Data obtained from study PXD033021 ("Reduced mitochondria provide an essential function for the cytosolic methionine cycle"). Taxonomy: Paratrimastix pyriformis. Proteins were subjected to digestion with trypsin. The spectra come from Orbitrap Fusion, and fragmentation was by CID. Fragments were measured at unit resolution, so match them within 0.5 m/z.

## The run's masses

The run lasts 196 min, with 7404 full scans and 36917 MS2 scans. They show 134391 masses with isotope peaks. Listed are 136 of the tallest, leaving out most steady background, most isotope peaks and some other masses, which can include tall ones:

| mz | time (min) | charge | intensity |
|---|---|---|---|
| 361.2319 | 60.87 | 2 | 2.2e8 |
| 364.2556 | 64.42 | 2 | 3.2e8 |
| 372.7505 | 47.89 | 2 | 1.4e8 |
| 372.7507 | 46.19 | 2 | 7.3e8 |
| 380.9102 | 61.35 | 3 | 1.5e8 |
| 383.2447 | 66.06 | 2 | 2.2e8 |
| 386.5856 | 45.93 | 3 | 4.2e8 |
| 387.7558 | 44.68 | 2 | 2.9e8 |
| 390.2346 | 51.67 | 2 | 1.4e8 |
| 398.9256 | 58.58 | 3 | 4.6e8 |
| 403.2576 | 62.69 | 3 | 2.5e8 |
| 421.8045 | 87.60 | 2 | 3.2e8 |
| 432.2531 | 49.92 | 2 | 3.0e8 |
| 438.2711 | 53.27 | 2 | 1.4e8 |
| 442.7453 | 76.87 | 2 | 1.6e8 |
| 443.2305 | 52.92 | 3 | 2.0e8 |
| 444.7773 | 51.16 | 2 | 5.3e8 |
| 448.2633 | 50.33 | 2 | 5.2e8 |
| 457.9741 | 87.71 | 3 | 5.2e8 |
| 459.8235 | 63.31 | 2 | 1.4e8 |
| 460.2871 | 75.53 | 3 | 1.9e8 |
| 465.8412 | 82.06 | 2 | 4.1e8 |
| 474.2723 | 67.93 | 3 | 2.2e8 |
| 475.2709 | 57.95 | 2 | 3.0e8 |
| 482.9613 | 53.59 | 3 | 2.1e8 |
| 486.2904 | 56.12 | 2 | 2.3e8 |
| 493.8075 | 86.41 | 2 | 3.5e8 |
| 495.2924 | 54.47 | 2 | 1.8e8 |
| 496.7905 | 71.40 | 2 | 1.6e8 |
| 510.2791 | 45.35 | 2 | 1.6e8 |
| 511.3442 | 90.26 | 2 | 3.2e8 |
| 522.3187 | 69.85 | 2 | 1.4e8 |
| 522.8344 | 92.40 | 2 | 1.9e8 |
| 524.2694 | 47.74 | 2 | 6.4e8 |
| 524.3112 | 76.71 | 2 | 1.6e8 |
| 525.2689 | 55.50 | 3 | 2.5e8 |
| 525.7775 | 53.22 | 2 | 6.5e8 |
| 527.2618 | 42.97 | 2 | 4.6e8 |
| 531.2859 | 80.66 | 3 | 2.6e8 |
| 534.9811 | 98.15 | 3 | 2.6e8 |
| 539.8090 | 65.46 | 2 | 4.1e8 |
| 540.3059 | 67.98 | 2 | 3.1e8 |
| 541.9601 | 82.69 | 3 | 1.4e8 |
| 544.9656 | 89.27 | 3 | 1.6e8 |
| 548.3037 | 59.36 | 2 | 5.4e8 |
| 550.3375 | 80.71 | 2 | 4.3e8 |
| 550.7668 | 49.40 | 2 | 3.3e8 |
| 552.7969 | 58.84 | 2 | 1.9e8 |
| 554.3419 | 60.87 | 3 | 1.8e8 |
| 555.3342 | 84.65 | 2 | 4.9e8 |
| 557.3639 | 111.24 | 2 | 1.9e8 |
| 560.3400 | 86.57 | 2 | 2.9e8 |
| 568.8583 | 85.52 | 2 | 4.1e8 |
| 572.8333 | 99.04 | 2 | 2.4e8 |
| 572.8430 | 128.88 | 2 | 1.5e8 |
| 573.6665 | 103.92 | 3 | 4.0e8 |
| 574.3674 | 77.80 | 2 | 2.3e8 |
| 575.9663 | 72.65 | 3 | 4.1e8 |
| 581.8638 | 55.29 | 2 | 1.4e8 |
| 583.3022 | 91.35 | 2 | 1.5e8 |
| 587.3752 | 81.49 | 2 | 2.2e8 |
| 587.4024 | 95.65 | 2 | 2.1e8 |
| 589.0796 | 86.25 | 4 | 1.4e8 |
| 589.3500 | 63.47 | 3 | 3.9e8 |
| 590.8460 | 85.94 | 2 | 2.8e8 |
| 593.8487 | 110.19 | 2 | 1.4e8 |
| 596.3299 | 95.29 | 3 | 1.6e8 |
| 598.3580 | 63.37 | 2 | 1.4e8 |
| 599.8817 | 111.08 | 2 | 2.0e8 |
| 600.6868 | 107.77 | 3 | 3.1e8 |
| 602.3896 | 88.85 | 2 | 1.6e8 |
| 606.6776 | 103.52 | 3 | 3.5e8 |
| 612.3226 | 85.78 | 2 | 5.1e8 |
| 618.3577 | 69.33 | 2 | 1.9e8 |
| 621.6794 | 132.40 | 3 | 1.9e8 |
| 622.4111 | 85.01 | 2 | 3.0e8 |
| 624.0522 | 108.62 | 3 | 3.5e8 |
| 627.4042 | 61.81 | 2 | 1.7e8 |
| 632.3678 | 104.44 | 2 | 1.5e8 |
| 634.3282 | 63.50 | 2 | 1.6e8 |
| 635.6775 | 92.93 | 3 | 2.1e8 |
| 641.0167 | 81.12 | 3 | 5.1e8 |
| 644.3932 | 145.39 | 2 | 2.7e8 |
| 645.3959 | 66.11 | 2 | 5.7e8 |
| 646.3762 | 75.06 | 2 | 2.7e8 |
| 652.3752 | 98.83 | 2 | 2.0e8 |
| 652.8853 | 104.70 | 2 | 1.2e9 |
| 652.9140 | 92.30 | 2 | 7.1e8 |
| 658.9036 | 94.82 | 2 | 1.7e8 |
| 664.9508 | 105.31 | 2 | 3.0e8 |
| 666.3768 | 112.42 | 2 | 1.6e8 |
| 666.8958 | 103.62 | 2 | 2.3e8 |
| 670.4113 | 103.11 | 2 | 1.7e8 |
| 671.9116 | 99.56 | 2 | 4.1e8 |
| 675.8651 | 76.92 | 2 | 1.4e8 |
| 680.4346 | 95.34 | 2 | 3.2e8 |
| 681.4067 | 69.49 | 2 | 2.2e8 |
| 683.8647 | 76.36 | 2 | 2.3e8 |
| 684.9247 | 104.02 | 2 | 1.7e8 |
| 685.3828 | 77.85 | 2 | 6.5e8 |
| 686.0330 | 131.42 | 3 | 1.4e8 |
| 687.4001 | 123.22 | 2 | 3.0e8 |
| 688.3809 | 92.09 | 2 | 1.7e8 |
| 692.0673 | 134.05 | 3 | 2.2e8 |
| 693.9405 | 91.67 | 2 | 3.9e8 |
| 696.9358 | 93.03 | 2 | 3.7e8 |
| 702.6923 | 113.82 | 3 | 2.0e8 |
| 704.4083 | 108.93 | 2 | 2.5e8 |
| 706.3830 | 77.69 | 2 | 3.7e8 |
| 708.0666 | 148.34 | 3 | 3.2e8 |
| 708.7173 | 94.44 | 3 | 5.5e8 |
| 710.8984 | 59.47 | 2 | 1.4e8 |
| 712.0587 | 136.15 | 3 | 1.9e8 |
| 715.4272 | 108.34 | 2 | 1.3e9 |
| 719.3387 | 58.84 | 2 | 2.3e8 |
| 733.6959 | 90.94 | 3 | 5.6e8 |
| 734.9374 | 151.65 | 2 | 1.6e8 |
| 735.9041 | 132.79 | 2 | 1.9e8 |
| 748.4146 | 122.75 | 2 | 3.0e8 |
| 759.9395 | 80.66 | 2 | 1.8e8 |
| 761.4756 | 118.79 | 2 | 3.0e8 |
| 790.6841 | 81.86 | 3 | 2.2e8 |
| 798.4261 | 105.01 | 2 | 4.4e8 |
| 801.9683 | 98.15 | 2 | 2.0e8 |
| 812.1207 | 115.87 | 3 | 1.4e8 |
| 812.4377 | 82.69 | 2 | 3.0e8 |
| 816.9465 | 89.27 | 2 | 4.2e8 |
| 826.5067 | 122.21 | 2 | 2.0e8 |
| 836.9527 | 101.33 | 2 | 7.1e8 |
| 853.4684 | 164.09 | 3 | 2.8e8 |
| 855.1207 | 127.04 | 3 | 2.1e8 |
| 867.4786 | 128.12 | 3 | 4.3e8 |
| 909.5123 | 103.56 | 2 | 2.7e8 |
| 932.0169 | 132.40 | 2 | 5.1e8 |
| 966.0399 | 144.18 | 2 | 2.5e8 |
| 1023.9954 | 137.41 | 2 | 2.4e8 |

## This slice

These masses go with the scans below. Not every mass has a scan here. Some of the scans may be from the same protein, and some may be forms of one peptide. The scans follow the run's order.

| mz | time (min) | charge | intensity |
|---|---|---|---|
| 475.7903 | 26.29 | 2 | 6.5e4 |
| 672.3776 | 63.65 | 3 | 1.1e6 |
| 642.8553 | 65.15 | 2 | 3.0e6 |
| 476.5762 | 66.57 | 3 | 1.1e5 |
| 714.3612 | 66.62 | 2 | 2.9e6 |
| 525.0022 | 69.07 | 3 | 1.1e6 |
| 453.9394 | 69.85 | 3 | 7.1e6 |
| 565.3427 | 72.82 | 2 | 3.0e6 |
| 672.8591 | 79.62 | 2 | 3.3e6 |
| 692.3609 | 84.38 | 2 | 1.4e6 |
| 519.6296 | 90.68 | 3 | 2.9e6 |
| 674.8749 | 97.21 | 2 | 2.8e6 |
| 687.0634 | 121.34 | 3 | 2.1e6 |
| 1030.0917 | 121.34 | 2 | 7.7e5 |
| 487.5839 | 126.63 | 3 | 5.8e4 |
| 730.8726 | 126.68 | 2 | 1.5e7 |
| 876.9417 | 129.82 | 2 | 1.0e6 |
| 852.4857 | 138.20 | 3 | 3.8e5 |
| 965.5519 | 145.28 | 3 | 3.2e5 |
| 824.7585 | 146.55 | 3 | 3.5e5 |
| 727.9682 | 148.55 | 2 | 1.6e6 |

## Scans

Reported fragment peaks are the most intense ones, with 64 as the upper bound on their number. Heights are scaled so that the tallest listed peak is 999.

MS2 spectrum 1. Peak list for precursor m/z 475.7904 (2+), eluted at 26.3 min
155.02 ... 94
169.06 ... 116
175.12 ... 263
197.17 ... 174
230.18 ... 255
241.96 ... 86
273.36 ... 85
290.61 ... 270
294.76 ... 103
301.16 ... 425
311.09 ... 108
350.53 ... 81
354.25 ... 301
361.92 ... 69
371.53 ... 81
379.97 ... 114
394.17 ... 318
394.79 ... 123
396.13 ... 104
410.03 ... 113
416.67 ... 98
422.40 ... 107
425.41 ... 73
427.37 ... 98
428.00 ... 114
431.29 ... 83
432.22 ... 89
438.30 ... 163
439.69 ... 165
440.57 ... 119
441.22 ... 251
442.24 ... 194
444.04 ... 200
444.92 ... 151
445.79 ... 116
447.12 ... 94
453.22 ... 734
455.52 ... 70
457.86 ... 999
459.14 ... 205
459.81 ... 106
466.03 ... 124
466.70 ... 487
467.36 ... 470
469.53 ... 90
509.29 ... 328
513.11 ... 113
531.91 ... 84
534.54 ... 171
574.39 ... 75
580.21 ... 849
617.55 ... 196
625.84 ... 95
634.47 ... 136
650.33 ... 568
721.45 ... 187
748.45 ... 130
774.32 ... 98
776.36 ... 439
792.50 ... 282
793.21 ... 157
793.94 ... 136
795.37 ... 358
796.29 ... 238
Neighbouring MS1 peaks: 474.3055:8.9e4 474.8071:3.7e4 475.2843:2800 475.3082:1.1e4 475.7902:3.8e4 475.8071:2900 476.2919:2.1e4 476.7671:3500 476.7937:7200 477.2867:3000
Proposed peptide: [+229.1629]-AHAAPVR
Confidence: 0.98
Annotation:
175.12: y1
301.16: b1
425.41: y4-NH3
438.30: b2
442.24: y4
466.70: parent-H2O++
509.29: b3
580.21: b4
650.33: y6
776.36: b6

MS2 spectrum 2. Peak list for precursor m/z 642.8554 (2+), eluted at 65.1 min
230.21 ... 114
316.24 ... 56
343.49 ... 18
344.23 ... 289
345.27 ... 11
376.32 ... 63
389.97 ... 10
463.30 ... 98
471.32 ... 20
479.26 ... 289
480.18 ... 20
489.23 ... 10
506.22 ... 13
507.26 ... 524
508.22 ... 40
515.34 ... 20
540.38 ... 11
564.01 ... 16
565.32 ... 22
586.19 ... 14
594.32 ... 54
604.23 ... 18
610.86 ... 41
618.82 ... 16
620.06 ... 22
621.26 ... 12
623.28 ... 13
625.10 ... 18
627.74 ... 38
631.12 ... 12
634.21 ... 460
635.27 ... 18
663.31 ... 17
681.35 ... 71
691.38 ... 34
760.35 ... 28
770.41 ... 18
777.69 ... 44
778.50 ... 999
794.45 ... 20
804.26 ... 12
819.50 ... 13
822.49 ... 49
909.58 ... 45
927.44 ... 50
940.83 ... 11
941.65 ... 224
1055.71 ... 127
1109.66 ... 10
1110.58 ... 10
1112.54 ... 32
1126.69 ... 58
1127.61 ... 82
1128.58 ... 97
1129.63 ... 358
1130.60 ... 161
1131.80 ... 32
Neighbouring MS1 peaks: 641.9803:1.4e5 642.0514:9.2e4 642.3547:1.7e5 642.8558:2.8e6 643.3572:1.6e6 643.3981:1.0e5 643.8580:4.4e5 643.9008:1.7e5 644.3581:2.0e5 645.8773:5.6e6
Proposed peptide: [+229.1629]-NYPSMSK[+229.1629]
Confidence: 0.99
Annotation:
316.24: a1
344.23: b1
376.32: y1
463.30: y2
471.32: y6++
479.26: a2
507.26: b2
508.22: b2 isotope
594.32: y3
634.21: parent-H2O++
681.35: y4
691.38: b4
760.35: y5-H2O
778.50: y5
794.45: a5
822.49: b5
909.58: b6
941.65: y6

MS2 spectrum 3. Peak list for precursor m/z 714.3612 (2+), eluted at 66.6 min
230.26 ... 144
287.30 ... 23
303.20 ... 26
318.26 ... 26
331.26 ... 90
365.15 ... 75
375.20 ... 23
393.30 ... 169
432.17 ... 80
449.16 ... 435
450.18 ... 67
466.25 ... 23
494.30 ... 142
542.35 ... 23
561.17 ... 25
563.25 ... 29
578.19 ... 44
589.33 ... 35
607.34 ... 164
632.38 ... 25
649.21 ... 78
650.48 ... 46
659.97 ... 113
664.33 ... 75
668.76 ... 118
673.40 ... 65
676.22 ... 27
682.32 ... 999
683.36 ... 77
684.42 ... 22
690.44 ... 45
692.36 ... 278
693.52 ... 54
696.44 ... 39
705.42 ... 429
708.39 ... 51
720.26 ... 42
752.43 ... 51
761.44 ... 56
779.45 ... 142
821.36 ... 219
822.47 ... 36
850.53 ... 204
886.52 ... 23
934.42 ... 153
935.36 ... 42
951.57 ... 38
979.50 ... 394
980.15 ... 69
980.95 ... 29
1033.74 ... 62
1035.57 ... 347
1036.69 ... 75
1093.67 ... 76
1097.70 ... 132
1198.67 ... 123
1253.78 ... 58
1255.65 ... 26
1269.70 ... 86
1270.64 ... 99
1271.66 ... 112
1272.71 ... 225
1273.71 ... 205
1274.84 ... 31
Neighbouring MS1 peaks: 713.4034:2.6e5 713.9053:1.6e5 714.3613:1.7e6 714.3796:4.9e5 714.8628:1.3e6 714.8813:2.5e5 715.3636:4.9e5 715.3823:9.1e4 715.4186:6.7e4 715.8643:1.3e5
Proposed peptide: [+229.1629]-YTLTAAEGGC[+57.0215]R
Confidence: 0.99
Annotation:
365.15: a1
375.20: y3-NH3
393.30: b1
432.17: y4-NH3
449.16: y4
450.18: y4 isotope
466.25: a2
494.30: b2
561.17: y5-NH3
578.19: y5
589.33: b3-H2O
607.34: b3
649.21: y6
690.44: b4-H2O
705.42: parent-H2O++
708.39: b4
720.26: y7
761.44: b5-H2O
779.45: b5
821.36: y8
850.53: b6
934.42: y9
935.36: y9 isotope
951.57: a7
979.50: b7
1035.57: y10
1093.67: b9

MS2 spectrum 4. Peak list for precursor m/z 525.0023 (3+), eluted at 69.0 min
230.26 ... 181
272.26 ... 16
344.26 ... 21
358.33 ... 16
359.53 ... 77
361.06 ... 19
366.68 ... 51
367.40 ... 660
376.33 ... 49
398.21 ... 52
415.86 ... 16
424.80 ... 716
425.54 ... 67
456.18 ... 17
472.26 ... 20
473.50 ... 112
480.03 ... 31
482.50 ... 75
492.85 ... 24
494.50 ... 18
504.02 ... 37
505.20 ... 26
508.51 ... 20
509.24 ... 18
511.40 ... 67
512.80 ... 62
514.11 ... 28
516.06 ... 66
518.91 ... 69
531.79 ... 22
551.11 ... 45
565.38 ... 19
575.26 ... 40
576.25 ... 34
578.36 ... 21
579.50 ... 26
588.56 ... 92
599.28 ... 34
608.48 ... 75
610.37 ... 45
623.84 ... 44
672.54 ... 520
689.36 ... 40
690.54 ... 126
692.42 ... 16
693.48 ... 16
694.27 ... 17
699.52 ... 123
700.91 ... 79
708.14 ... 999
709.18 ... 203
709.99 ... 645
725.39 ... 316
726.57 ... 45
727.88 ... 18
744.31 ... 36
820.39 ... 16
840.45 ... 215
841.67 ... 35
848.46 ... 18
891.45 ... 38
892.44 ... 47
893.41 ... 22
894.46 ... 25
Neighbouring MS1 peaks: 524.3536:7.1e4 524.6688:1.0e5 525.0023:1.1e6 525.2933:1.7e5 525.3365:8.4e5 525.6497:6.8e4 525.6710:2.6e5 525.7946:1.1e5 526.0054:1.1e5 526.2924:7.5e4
Proposed peptide: [+229.1629]-PALVDDK[+229.1629]K[+229.1629]
Confidence: 0.99
Annotation:
367.40: y2++
376.33: y1
398.21: b2
424.80: y3++
473.50: y4-H2O++
511.40: b3
531.79: y5++
588.56: y6++
610.37: b4
623.84: y7++
725.39: b5
726.57: b5 isotope
840.45: b6

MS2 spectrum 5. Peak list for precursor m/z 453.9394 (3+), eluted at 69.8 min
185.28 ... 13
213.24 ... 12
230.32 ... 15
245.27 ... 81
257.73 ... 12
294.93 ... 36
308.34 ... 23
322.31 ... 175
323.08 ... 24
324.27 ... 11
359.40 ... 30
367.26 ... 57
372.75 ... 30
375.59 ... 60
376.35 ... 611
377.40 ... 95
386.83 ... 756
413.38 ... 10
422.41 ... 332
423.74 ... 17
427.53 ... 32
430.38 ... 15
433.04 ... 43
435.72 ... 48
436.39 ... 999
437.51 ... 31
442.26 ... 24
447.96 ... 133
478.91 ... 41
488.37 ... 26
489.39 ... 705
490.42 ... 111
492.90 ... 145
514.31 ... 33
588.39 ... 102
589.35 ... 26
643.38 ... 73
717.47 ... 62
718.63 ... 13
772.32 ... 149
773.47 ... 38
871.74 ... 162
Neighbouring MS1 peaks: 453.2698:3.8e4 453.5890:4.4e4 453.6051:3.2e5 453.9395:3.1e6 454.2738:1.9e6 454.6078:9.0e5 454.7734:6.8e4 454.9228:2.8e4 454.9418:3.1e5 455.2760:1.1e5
Proposed peptide: [+229.1629]-HFEEVIK[+229.1629]
Confidence: 0.99
Annotation:
245.27: y2++
294.93: y3++
322.31: b3++
367.26: b1
376.35: y1
377.40: y1 isotope
386.83: b4++
436.39: b5++
447.96: parent-H2O+++
488.37: y6-H2O++
489.39: y2
490.42: y2 isotope
492.90: b6++
514.31: b2
588.39: y3
589.35: y3 isotope
643.38: b3
717.47: y4
718.63: y4 isotope
772.32: b4
773.47: b4 isotope

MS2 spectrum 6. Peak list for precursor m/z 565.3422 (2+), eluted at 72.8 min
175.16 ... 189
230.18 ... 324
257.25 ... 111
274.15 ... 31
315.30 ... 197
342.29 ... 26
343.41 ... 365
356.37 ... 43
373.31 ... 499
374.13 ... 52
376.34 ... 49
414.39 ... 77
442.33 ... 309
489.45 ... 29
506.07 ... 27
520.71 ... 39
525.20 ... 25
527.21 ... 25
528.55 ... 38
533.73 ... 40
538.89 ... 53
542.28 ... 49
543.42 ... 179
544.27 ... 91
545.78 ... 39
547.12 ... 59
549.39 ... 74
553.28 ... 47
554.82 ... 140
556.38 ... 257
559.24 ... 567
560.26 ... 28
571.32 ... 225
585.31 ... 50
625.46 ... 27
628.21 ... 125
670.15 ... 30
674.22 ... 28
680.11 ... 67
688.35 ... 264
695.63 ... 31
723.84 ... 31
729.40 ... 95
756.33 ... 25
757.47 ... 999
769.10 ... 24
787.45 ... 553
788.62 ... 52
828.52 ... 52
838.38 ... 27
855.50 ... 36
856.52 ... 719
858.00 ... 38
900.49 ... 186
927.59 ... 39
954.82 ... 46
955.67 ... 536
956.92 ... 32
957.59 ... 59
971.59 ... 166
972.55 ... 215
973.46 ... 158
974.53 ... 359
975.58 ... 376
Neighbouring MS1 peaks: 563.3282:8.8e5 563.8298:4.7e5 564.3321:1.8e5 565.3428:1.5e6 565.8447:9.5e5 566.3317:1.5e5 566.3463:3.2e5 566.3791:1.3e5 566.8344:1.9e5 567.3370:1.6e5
Proposed peptide: [+229.1629]-LVEGEVVR
Confidence: 0.99
Annotation:
175.16: y1
257.25: y2-NH3
274.15: y2
315.30: a1
343.41: b1
373.31: y3
374.13: y3 isotope
414.39: a2
442.33: b2
542.28: y5-NH3
543.42: a3
553.28: b3-H2O
556.38: parent-H2O++
559.24: y5
560.26: y5 isotope
571.32: b3
688.35: y6
757.47: b5
787.45: y7
788.62: y7 isotope
828.52: a6
856.52: b6
927.59: a7
955.67: b7

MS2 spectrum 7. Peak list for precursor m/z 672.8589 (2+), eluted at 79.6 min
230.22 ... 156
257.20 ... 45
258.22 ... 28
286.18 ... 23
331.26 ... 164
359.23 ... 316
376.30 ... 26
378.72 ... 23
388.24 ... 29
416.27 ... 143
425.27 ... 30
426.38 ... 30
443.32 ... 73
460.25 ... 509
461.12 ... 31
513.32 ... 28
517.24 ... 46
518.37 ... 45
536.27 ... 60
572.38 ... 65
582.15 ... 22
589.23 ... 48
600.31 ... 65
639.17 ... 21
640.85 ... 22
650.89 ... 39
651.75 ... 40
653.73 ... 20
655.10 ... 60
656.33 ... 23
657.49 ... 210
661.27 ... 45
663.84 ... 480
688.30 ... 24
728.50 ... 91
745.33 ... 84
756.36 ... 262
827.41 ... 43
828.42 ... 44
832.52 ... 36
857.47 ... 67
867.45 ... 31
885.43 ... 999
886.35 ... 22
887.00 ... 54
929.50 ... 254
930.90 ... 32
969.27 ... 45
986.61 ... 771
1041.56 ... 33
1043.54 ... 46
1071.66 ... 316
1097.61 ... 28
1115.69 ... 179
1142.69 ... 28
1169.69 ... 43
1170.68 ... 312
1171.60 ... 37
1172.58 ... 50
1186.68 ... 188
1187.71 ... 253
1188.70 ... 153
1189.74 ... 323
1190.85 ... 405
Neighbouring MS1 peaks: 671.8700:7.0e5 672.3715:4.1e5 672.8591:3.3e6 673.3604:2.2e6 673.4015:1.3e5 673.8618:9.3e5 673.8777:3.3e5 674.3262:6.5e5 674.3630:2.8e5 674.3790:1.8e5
Proposed peptide: [+229.1629]-EGPSGVEWVR
Confidence: 0.99
Annotation:
257.20: y2-NH3
331.26: a1
359.23: b1
388.24: a2
416.27: b2
443.32: y3-NH3
460.25: y3
461.12: y3 isotope
513.32: b3
589.23: y4
600.31: b4
657.49: b5
663.84: parent-H2O++
688.30: y5
728.50: a6 or y6-NH3
745.33: y6
756.36: b6
832.52: y7
857.47: a7
867.45: b7-H2O
885.43: b7
886.35: b7 isotope
929.50: y8
986.61: y9
1043.54: a8
1071.66: b8
1170.68: b9
1171.60: b9 isotope

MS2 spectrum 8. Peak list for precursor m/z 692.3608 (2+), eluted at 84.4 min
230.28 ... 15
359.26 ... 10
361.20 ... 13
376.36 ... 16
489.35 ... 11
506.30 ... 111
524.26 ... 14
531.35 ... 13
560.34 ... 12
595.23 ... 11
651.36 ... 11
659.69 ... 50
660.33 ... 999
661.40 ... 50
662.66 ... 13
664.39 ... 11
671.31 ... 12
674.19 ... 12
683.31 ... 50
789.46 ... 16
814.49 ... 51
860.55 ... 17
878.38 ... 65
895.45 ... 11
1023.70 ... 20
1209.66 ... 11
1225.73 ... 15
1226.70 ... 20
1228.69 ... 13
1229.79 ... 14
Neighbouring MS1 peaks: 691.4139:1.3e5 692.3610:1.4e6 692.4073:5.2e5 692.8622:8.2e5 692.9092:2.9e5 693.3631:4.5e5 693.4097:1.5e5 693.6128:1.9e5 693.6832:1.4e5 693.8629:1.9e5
Proposed peptide: [+229.1629]-ESIM[+15.9949]GDAFIR
Confidence: 0.90
Annotation:
506.30: y4
660.33: y6-H2O
683.31: parent-H2O++
878.38: b6

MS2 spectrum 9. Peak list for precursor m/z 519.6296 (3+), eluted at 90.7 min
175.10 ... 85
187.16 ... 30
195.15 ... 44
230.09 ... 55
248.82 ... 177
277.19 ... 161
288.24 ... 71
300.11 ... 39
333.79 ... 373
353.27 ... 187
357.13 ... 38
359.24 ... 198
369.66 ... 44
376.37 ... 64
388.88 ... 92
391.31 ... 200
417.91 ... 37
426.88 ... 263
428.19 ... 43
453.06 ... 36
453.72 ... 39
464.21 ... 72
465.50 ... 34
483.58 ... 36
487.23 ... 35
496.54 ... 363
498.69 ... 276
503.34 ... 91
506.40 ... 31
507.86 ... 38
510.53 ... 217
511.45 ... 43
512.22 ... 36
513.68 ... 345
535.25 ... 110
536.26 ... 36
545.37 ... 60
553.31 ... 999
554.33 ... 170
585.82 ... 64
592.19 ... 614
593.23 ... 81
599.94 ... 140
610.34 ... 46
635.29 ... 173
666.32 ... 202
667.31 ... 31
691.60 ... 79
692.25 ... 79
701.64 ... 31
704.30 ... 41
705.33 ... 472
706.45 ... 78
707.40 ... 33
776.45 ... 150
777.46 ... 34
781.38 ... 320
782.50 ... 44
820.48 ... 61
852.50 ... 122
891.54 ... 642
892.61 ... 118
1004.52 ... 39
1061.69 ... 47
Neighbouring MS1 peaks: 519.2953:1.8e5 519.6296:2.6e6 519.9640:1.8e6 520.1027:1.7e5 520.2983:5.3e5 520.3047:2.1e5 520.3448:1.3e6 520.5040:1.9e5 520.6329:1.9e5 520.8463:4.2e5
Proposed peptide: [+229.1629]-YAAGLADIGHAIR
Confidence: 0.99
Annotation:
175.10: y1
248.82: y4++
277.19: y5++
288.24: y2
333.79: y6++
353.27: b5++
359.24: y3
388.88: b6++ or y12+++
391.31: y7++
426.88: y8++
464.21: b2
513.68: parent-H2O+++
535.25: b3
553.31: y5
554.33: y5 isotope
592.19: b4
593.23: b4 isotope
599.94: b10++
635.29: b11++
666.32: y6
667.31: y6 isotope
705.33: b5
706.45: b5 isotope
776.45: b6
777.46: b6 isotope
781.38: y7
782.50: y7 isotope
852.50: y8
891.54: b7
892.61: b7 isotope
1004.52: b8
1061.69: b9

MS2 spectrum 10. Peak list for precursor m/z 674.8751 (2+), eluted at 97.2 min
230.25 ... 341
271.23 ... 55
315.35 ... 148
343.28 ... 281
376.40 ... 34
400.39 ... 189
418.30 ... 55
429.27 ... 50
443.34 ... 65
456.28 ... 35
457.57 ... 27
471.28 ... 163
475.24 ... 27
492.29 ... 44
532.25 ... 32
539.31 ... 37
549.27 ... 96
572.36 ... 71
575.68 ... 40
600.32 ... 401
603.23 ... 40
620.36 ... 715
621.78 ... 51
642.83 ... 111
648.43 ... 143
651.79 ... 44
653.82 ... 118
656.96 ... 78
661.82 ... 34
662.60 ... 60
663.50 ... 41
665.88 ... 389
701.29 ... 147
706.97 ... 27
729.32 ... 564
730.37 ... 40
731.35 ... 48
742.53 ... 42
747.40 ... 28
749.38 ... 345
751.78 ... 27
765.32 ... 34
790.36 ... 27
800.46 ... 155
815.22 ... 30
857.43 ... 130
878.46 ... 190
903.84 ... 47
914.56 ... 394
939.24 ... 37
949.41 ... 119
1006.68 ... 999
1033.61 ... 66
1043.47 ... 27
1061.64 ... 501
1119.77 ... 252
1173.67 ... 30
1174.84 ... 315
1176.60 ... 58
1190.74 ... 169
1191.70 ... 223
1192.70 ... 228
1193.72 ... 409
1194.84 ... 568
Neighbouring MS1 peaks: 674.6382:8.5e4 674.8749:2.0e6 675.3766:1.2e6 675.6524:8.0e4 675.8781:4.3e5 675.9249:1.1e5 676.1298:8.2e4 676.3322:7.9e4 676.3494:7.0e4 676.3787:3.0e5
Proposed peptide: [+229.1629]-LGAEEAGGFLR
Confidence: 0.99
Annotation:
271.23: y2-NH3
315.35: a1
343.28: b1
400.39: b2
418.30: y3-NH3
443.34: a3
471.28: b3
492.29: y4
532.25: y5-NH3
549.27: y5
572.36: a4
600.32: b4
620.36: y6
665.88: parent-H2O++
729.32: b5
730.37: b5 isotope
731.35: y7-H2O
749.38: y7
800.46: b6
857.43: b7
878.46: y8
914.56: b8
949.41: y9
1006.68: y10
1033.61: a9
1043.47: b9-H2O
1061.64: b9
1174.84: b10

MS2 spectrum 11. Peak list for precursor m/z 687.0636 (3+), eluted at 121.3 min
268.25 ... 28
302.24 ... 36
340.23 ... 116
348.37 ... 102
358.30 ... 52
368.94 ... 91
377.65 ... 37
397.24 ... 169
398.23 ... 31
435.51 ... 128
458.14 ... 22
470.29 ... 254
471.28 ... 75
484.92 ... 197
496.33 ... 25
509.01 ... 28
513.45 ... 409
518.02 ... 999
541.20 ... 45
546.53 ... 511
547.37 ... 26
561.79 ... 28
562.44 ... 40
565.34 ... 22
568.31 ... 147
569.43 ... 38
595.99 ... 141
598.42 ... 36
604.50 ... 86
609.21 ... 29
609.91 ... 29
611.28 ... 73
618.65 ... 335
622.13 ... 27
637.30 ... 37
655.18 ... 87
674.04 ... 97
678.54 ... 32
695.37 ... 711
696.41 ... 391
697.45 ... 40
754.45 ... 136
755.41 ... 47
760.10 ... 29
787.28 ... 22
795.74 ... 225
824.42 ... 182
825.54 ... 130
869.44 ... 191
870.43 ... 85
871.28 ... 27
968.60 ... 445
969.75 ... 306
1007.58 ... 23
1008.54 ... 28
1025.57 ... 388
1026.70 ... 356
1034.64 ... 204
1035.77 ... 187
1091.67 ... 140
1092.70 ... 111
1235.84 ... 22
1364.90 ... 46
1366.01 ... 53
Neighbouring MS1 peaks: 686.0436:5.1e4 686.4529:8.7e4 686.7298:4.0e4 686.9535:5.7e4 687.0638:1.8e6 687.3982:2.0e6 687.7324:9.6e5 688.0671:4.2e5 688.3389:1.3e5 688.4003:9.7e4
Proposed peptide: [+229.1629]-GAPISVDVGPIEPGAPVVR
Confidence: 0.99
Annotation:
340.23: b2-H2O
348.37: y7++
358.30: b2
435.51: b7++
470.29: y4
471.28: y4 isotope
484.92: b8++
513.45: b9++
518.02: y10++
541.20: y5
546.53: y11++
561.79: b10++
568.31: b4
569.43: b4 isotope
595.99: y12++
598.42: y6
618.65: b11++
637.30: b5-H2O
674.04: b12-H2O++
695.37: y7
696.41: y7 isotope
754.45: b6
755.41: b6 isotope
760.10: b14++
795.74: b15++
824.42: y8
869.44: b7
870.43: b7 isotope
968.60: b8
969.75: b8 isotope
1007.58: b9-H2O
1025.57: b9
1034.64: y10
1091.67: y11
1092.70: y11 isotope
1235.84: b11

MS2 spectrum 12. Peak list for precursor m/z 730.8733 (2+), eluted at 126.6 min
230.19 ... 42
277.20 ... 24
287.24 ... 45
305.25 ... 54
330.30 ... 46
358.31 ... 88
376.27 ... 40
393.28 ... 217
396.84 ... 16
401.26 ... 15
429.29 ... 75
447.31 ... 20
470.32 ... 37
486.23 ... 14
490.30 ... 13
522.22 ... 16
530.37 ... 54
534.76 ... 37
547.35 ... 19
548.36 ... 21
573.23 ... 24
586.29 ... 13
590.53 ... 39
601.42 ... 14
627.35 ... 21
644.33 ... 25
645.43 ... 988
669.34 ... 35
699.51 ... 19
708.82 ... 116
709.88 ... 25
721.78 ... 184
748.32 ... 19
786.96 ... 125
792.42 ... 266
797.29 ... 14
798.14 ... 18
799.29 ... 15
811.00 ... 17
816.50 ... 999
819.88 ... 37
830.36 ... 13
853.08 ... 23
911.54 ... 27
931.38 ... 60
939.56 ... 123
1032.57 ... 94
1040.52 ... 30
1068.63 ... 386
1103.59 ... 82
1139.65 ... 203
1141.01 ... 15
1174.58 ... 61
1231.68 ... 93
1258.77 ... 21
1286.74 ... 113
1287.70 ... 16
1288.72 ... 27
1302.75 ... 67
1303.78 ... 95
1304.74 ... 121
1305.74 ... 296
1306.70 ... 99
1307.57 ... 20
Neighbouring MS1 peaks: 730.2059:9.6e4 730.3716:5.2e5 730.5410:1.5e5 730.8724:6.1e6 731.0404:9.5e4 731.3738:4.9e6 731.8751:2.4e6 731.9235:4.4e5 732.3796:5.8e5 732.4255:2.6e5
Proposed peptide: [+229.1629]-GAATDFFEAFR
Confidence: 0.99
Annotation:
287.24: b1
305.25: y2-NH3
330.30: a2
358.31: b2
376.27: y3-NH3
393.28: y3
429.29: b3
530.37: b4
627.35: b5-H2O
645.43: b5
669.34: y5
721.78: parent-H2O++
792.42: b6
816.50: y6
911.54: a7
931.38: y7
939.56: b7
1032.57: y8
1040.52: a8
1068.63: b8
1103.59: y9
1139.65: b9
1174.58: y10
1258.77: a10
1286.74: b10
1287.70: b10 isotope

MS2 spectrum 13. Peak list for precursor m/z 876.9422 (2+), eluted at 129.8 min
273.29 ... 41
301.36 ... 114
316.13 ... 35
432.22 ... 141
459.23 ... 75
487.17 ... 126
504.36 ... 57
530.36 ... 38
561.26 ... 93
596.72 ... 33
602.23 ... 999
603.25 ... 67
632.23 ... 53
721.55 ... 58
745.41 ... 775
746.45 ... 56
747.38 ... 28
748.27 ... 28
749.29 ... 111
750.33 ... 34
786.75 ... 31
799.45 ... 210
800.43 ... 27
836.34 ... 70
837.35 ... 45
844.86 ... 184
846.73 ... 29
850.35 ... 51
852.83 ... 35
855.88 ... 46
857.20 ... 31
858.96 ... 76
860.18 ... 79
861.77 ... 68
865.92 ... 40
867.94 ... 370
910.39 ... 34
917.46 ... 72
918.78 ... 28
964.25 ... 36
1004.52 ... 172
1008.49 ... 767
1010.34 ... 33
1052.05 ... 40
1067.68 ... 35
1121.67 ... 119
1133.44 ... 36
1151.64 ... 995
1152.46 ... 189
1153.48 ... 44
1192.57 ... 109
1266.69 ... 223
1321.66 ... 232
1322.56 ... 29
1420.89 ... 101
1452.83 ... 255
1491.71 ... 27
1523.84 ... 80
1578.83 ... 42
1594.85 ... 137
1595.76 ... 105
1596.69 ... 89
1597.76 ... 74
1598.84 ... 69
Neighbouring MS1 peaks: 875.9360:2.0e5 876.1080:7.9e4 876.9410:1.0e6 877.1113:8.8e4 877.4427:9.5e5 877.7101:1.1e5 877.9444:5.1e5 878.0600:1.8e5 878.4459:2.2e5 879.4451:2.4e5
Proposed peptide: [+229.1629]-AWDFSGDLAEVASR
Confidence: 0.99
Annotation:
273.29: a1
301.36: b1
316.13: y3-NH3
432.22: y4
487.17: b2
561.26: y5
602.23: b3
603.25: b3 isotope
632.23: y6
721.55: a4
745.41: y7
746.45: y7 isotope
749.29: b4
750.33: b4 isotope
836.34: b5
837.35: b5 isotope
867.94: parent-H2O++
917.46: y9
1004.52: y10
1008.49: b7
1121.67: b8
1133.44: y11-H2O
1151.64: y11
1152.46: y11 isotope
1192.57: b9
1266.69: y12
1321.66: b10
1322.56: b10 isotope
1420.89: b11
1452.83: y13
1491.71: b12
1578.83: b13

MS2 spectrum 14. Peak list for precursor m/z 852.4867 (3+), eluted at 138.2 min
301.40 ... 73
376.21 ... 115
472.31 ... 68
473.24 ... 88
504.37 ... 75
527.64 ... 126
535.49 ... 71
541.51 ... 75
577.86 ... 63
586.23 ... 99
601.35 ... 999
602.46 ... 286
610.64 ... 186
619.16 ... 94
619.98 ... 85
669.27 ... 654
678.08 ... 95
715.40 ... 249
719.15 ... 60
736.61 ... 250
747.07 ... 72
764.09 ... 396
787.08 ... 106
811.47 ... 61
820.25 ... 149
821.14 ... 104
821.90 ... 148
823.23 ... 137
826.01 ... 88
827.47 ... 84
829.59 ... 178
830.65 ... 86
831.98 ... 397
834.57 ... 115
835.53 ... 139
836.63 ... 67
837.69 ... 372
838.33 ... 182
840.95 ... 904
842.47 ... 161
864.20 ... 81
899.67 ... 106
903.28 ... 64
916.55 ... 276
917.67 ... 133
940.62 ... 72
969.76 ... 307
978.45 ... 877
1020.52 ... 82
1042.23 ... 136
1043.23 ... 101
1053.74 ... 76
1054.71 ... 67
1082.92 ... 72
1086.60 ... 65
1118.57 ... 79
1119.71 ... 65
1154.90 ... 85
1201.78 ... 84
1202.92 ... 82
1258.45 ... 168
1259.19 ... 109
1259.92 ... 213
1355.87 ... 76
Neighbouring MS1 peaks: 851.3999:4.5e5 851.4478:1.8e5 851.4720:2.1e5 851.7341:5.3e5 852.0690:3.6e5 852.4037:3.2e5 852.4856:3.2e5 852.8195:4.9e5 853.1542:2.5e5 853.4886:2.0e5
Proposed peptide: [+229.1629]-VVLN[+0.9840]GLNLTTVDGLSNNPQK[+229.1629]
Confidence: 0.70
Alternatives: [+229.1629]-VVLNGLN[+0.9840]LTTVDGLSNNPQK[+229.1629], 0.25
Too few site-determining ions to place the modification firmly.
Annotation (first sequence):
376.21: y1
504.37: y2
541.51: b3
577.86: b9++
601.35: y3
602.46: y3 isotope
669.27: b11-H2O++
678.08: b11++
715.40: y4
764.09: b13++
829.59: y5
830.65: y5 isotope
864.20: b15++
916.55: y6
917.67: y6 isotope
940.62: b7
978.45: b17++
1053.74: b8
1086.60: y8
1154.90: b9
1201.78: y9

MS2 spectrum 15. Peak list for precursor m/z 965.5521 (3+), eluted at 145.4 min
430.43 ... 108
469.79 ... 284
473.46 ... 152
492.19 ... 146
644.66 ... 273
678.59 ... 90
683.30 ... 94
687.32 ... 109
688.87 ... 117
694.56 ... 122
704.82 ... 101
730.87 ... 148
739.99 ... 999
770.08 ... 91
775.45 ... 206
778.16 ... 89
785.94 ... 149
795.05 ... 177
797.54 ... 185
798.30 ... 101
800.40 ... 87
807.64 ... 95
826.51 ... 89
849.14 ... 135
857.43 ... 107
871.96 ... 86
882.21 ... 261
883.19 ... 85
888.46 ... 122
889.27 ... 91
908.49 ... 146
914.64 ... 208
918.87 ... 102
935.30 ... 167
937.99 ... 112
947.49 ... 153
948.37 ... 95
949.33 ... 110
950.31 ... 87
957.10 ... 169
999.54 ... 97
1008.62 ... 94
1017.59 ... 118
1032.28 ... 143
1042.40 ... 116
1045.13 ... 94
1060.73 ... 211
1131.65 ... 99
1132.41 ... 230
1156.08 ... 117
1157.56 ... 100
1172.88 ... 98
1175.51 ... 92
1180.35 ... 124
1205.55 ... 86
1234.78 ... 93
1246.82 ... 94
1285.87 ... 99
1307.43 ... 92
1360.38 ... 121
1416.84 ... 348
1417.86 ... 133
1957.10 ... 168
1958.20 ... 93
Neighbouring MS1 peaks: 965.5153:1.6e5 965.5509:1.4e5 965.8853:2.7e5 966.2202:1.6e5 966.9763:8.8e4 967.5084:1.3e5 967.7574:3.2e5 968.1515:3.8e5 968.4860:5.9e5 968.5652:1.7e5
Proposed peptide: [+229.1629]-FDLAVLQDGLN[+0.9840]GTAPVDVRPIPK[+229.1629]
Confidence: 0.85
Annotation:
473.46: y2
492.19: b2
683.30: y4
739.99: y12++
775.45: b5
797.54: y13++
871.96: b15++
888.46: b6
999.54: b7-NH3
1060.73: y18++
1131.65: b8
1416.84: b11
1417.86: b11 isotope
1957.10: b17
1958.20: b17 isotope

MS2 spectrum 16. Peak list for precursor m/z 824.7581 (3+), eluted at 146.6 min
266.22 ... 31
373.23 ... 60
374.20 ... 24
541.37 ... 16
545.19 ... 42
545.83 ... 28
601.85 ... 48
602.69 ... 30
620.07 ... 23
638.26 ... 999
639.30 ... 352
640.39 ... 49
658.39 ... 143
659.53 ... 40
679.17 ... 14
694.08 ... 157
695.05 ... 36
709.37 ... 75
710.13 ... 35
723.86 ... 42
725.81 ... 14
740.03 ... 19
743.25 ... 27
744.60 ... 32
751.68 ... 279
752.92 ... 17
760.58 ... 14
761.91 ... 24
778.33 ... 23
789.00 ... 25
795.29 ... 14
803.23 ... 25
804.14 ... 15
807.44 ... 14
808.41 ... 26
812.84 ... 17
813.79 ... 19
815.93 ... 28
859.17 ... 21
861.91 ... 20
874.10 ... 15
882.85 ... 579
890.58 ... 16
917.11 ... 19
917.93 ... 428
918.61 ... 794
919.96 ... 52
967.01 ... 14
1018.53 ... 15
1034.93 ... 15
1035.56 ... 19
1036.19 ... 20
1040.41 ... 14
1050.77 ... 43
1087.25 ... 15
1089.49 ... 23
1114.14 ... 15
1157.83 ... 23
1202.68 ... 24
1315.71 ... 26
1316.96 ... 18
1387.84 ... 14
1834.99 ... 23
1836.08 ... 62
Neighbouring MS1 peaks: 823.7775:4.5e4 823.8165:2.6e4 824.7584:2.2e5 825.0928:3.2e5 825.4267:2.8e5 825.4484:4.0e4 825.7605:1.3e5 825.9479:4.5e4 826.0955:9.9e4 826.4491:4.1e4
Proposed peptide: [+229.1629]-NFEAAQQALLADMMAPPAPTR
Confidence: 0.99
Annotation:
373.23: y3
638.26: y6
639.30: y6 isotope
658.39: b10++
694.08: b11++
709.37: y7
751.68: b12++
882.85: b14++
917.93: b15++
1018.53: b7
1050.77: b18++
1089.49: b8
1202.68: b9
1315.71: b10

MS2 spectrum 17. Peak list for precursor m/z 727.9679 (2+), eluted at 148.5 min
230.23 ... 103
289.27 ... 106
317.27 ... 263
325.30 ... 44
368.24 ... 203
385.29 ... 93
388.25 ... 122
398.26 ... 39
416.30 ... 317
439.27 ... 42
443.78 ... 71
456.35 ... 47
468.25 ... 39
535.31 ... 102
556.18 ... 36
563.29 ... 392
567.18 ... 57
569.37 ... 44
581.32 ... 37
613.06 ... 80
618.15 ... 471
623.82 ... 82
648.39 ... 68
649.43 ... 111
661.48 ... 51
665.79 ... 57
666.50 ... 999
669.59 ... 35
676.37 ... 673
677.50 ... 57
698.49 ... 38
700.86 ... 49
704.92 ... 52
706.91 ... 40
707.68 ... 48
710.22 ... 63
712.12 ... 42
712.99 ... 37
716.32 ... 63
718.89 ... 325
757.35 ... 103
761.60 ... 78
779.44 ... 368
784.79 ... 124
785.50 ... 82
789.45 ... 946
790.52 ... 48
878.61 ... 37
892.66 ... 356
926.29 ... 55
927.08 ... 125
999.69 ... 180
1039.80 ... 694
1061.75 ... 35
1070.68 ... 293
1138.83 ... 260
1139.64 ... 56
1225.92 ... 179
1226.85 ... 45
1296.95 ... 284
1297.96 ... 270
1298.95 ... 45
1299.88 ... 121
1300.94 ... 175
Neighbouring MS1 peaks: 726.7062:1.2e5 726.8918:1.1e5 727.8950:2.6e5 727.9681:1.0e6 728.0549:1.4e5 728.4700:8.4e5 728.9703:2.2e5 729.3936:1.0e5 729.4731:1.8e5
Proposed peptide: [+229.1629]-SVFLLPLAPIR
Confidence: 0.99
Annotation:
289.27: a1
317.27: b1
368.24: y3-NH3
385.29: y3
388.25: a2
398.26: b2-H2O
416.30: b2
439.27: y4-NH3
456.35: y4
535.31: a3
563.29: b3
569.37: y5
649.43: y6-NH3
666.50: y6
676.37: b4
677.50: b4 isotope
718.89: parent-H2O++
779.44: y7
789.45: b5
790.52: b5 isotope
892.66: y8
999.69: b7
1039.80: y9
1070.68: b8
1138.83: y10
1139.64: y10 isotope

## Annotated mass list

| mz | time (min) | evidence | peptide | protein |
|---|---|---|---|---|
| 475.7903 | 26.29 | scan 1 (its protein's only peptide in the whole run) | [+229.1629]-AHAAPVR | Flagellar associated protein (A0ABQ8UMR4) (rests on one peptide) |
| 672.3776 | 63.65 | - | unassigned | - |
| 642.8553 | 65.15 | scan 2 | [+229.1629]-NYPSMSK[+229.1629] | COP9 signalosome complex subunit 2 (A0ABQ8UHK6) |
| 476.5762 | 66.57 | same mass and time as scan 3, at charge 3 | [+229.1629]-YTLTAAEGGC[+57.0215]R | Microtubule-associated protein (A0ABQ8UT06) |
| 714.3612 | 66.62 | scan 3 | [+229.1629]-YTLTAAEGGC[+57.0215]R | Microtubule-associated protein (A0ABQ8UT06) |
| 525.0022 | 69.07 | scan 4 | [+229.1629]-PALVDDK[+229.1629]K[+229.1629] | Uncharacterized protein (A0ABQ8UQ73) |
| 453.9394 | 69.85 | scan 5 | [+229.1629]-HFEEVIK[+229.1629] | COP9 signalosome complex subunit 2 (A0ABQ8UHK6) |
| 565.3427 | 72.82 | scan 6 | [+229.1629]-LVEGEVVR | Microtubule-associated protein (A0ABQ8UT06) |
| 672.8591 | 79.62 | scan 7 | [+229.1629]-EGPSGVEWVR | Microtubule-associated protein (A0ABQ8UT06) |
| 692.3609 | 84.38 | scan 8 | [+229.1629]-ESIM[+15.9949]GDAFIR | COP9 signalosome complex subunit 2 (A0ABQ8UHK6) |
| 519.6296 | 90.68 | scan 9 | [+229.1629]-YAAGLADIGHAIR | Microtubule-associated protein (A0ABQ8UT06) |
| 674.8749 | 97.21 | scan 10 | [+229.1629]-LGAEEAGGFLR | Microtubule-associated protein (A0ABQ8UT06) |
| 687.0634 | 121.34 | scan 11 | [+229.1629]-GAPISVDVGPIEPGAPVVR | Microtubule-associated protein (A0ABQ8UT06) |
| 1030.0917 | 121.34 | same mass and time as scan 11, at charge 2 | [+229.1629]-GAPISVDVGPIEPGAPVVR | Microtubule-associated protein (A0ABQ8UT06) |
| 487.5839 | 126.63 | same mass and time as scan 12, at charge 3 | [+229.1629]-GAATDFFEAFR | COP9 signalosome complex subunit 2 (A0ABQ8UHK6) |
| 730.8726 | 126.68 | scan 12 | [+229.1629]-GAATDFFEAFR | COP9 signalosome complex subunit 2 (A0ABQ8UHK6) |
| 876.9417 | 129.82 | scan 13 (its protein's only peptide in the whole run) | [+229.1629]-AWDFSGDLAEVASR | Vacuolar-sorting protein 54 (A0ABQ8URH0) (rests on one peptide) |
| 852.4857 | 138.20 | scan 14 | [+229.1629]-VVLN[+0.9840]GLNLTTVDGLSNNPQK[+229.1629] (site uncertain) | Microtubule-associated protein (A0ABQ8UT06) |
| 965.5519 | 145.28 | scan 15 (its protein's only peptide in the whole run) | [+229.1629]-FDLAVLQDGLN[+0.9840]GTAPVDVRPIPK[+229.1629] | Vacuolar-sorting protein 54 (A0ABQ8URH0) (rests on one peptide) |
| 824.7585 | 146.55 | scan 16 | [+229.1629]-NFEAAQQALLADMMAPPAPTR | Microtubule-associated protein (A0ABQ8UT06) |
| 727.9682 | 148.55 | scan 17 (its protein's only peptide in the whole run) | [+229.1629]-SVFLLPLAPIR | Phospholipid/glycerol acyltransferase domain-containing protein (A0ABQ8UII0) (rests on one peptide) |

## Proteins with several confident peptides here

- Scans 2, 5, 8 and 12: 4 peptides of COP9 signalosome complex subunit 2 (PAPYR_6561, A0ABQ8UHK6). These scans cover residues 207-213, 319-325, 408-418 and 492-501 of its 600 residues.
- Scans 3, 6, 7, 9, 10, 11, 14 and 16: 8 peptides of Microtubule-associated protein (PAPYR_2666, A0ABQ8UT06). These scans cover residues 50-69, 303-310, 624-642, 667-676, 994-1004, 1278-1288, 1456-1468 and 1715-1735 of its 1735 residues.
- Scans 13 and 15: 2 peptides of Vacuolar-sorting protein 54 (PAPYR_1858, A0ABQ8URH0). These scans cover residues 1610-1623 and 2187-2209 of its 2316 residues.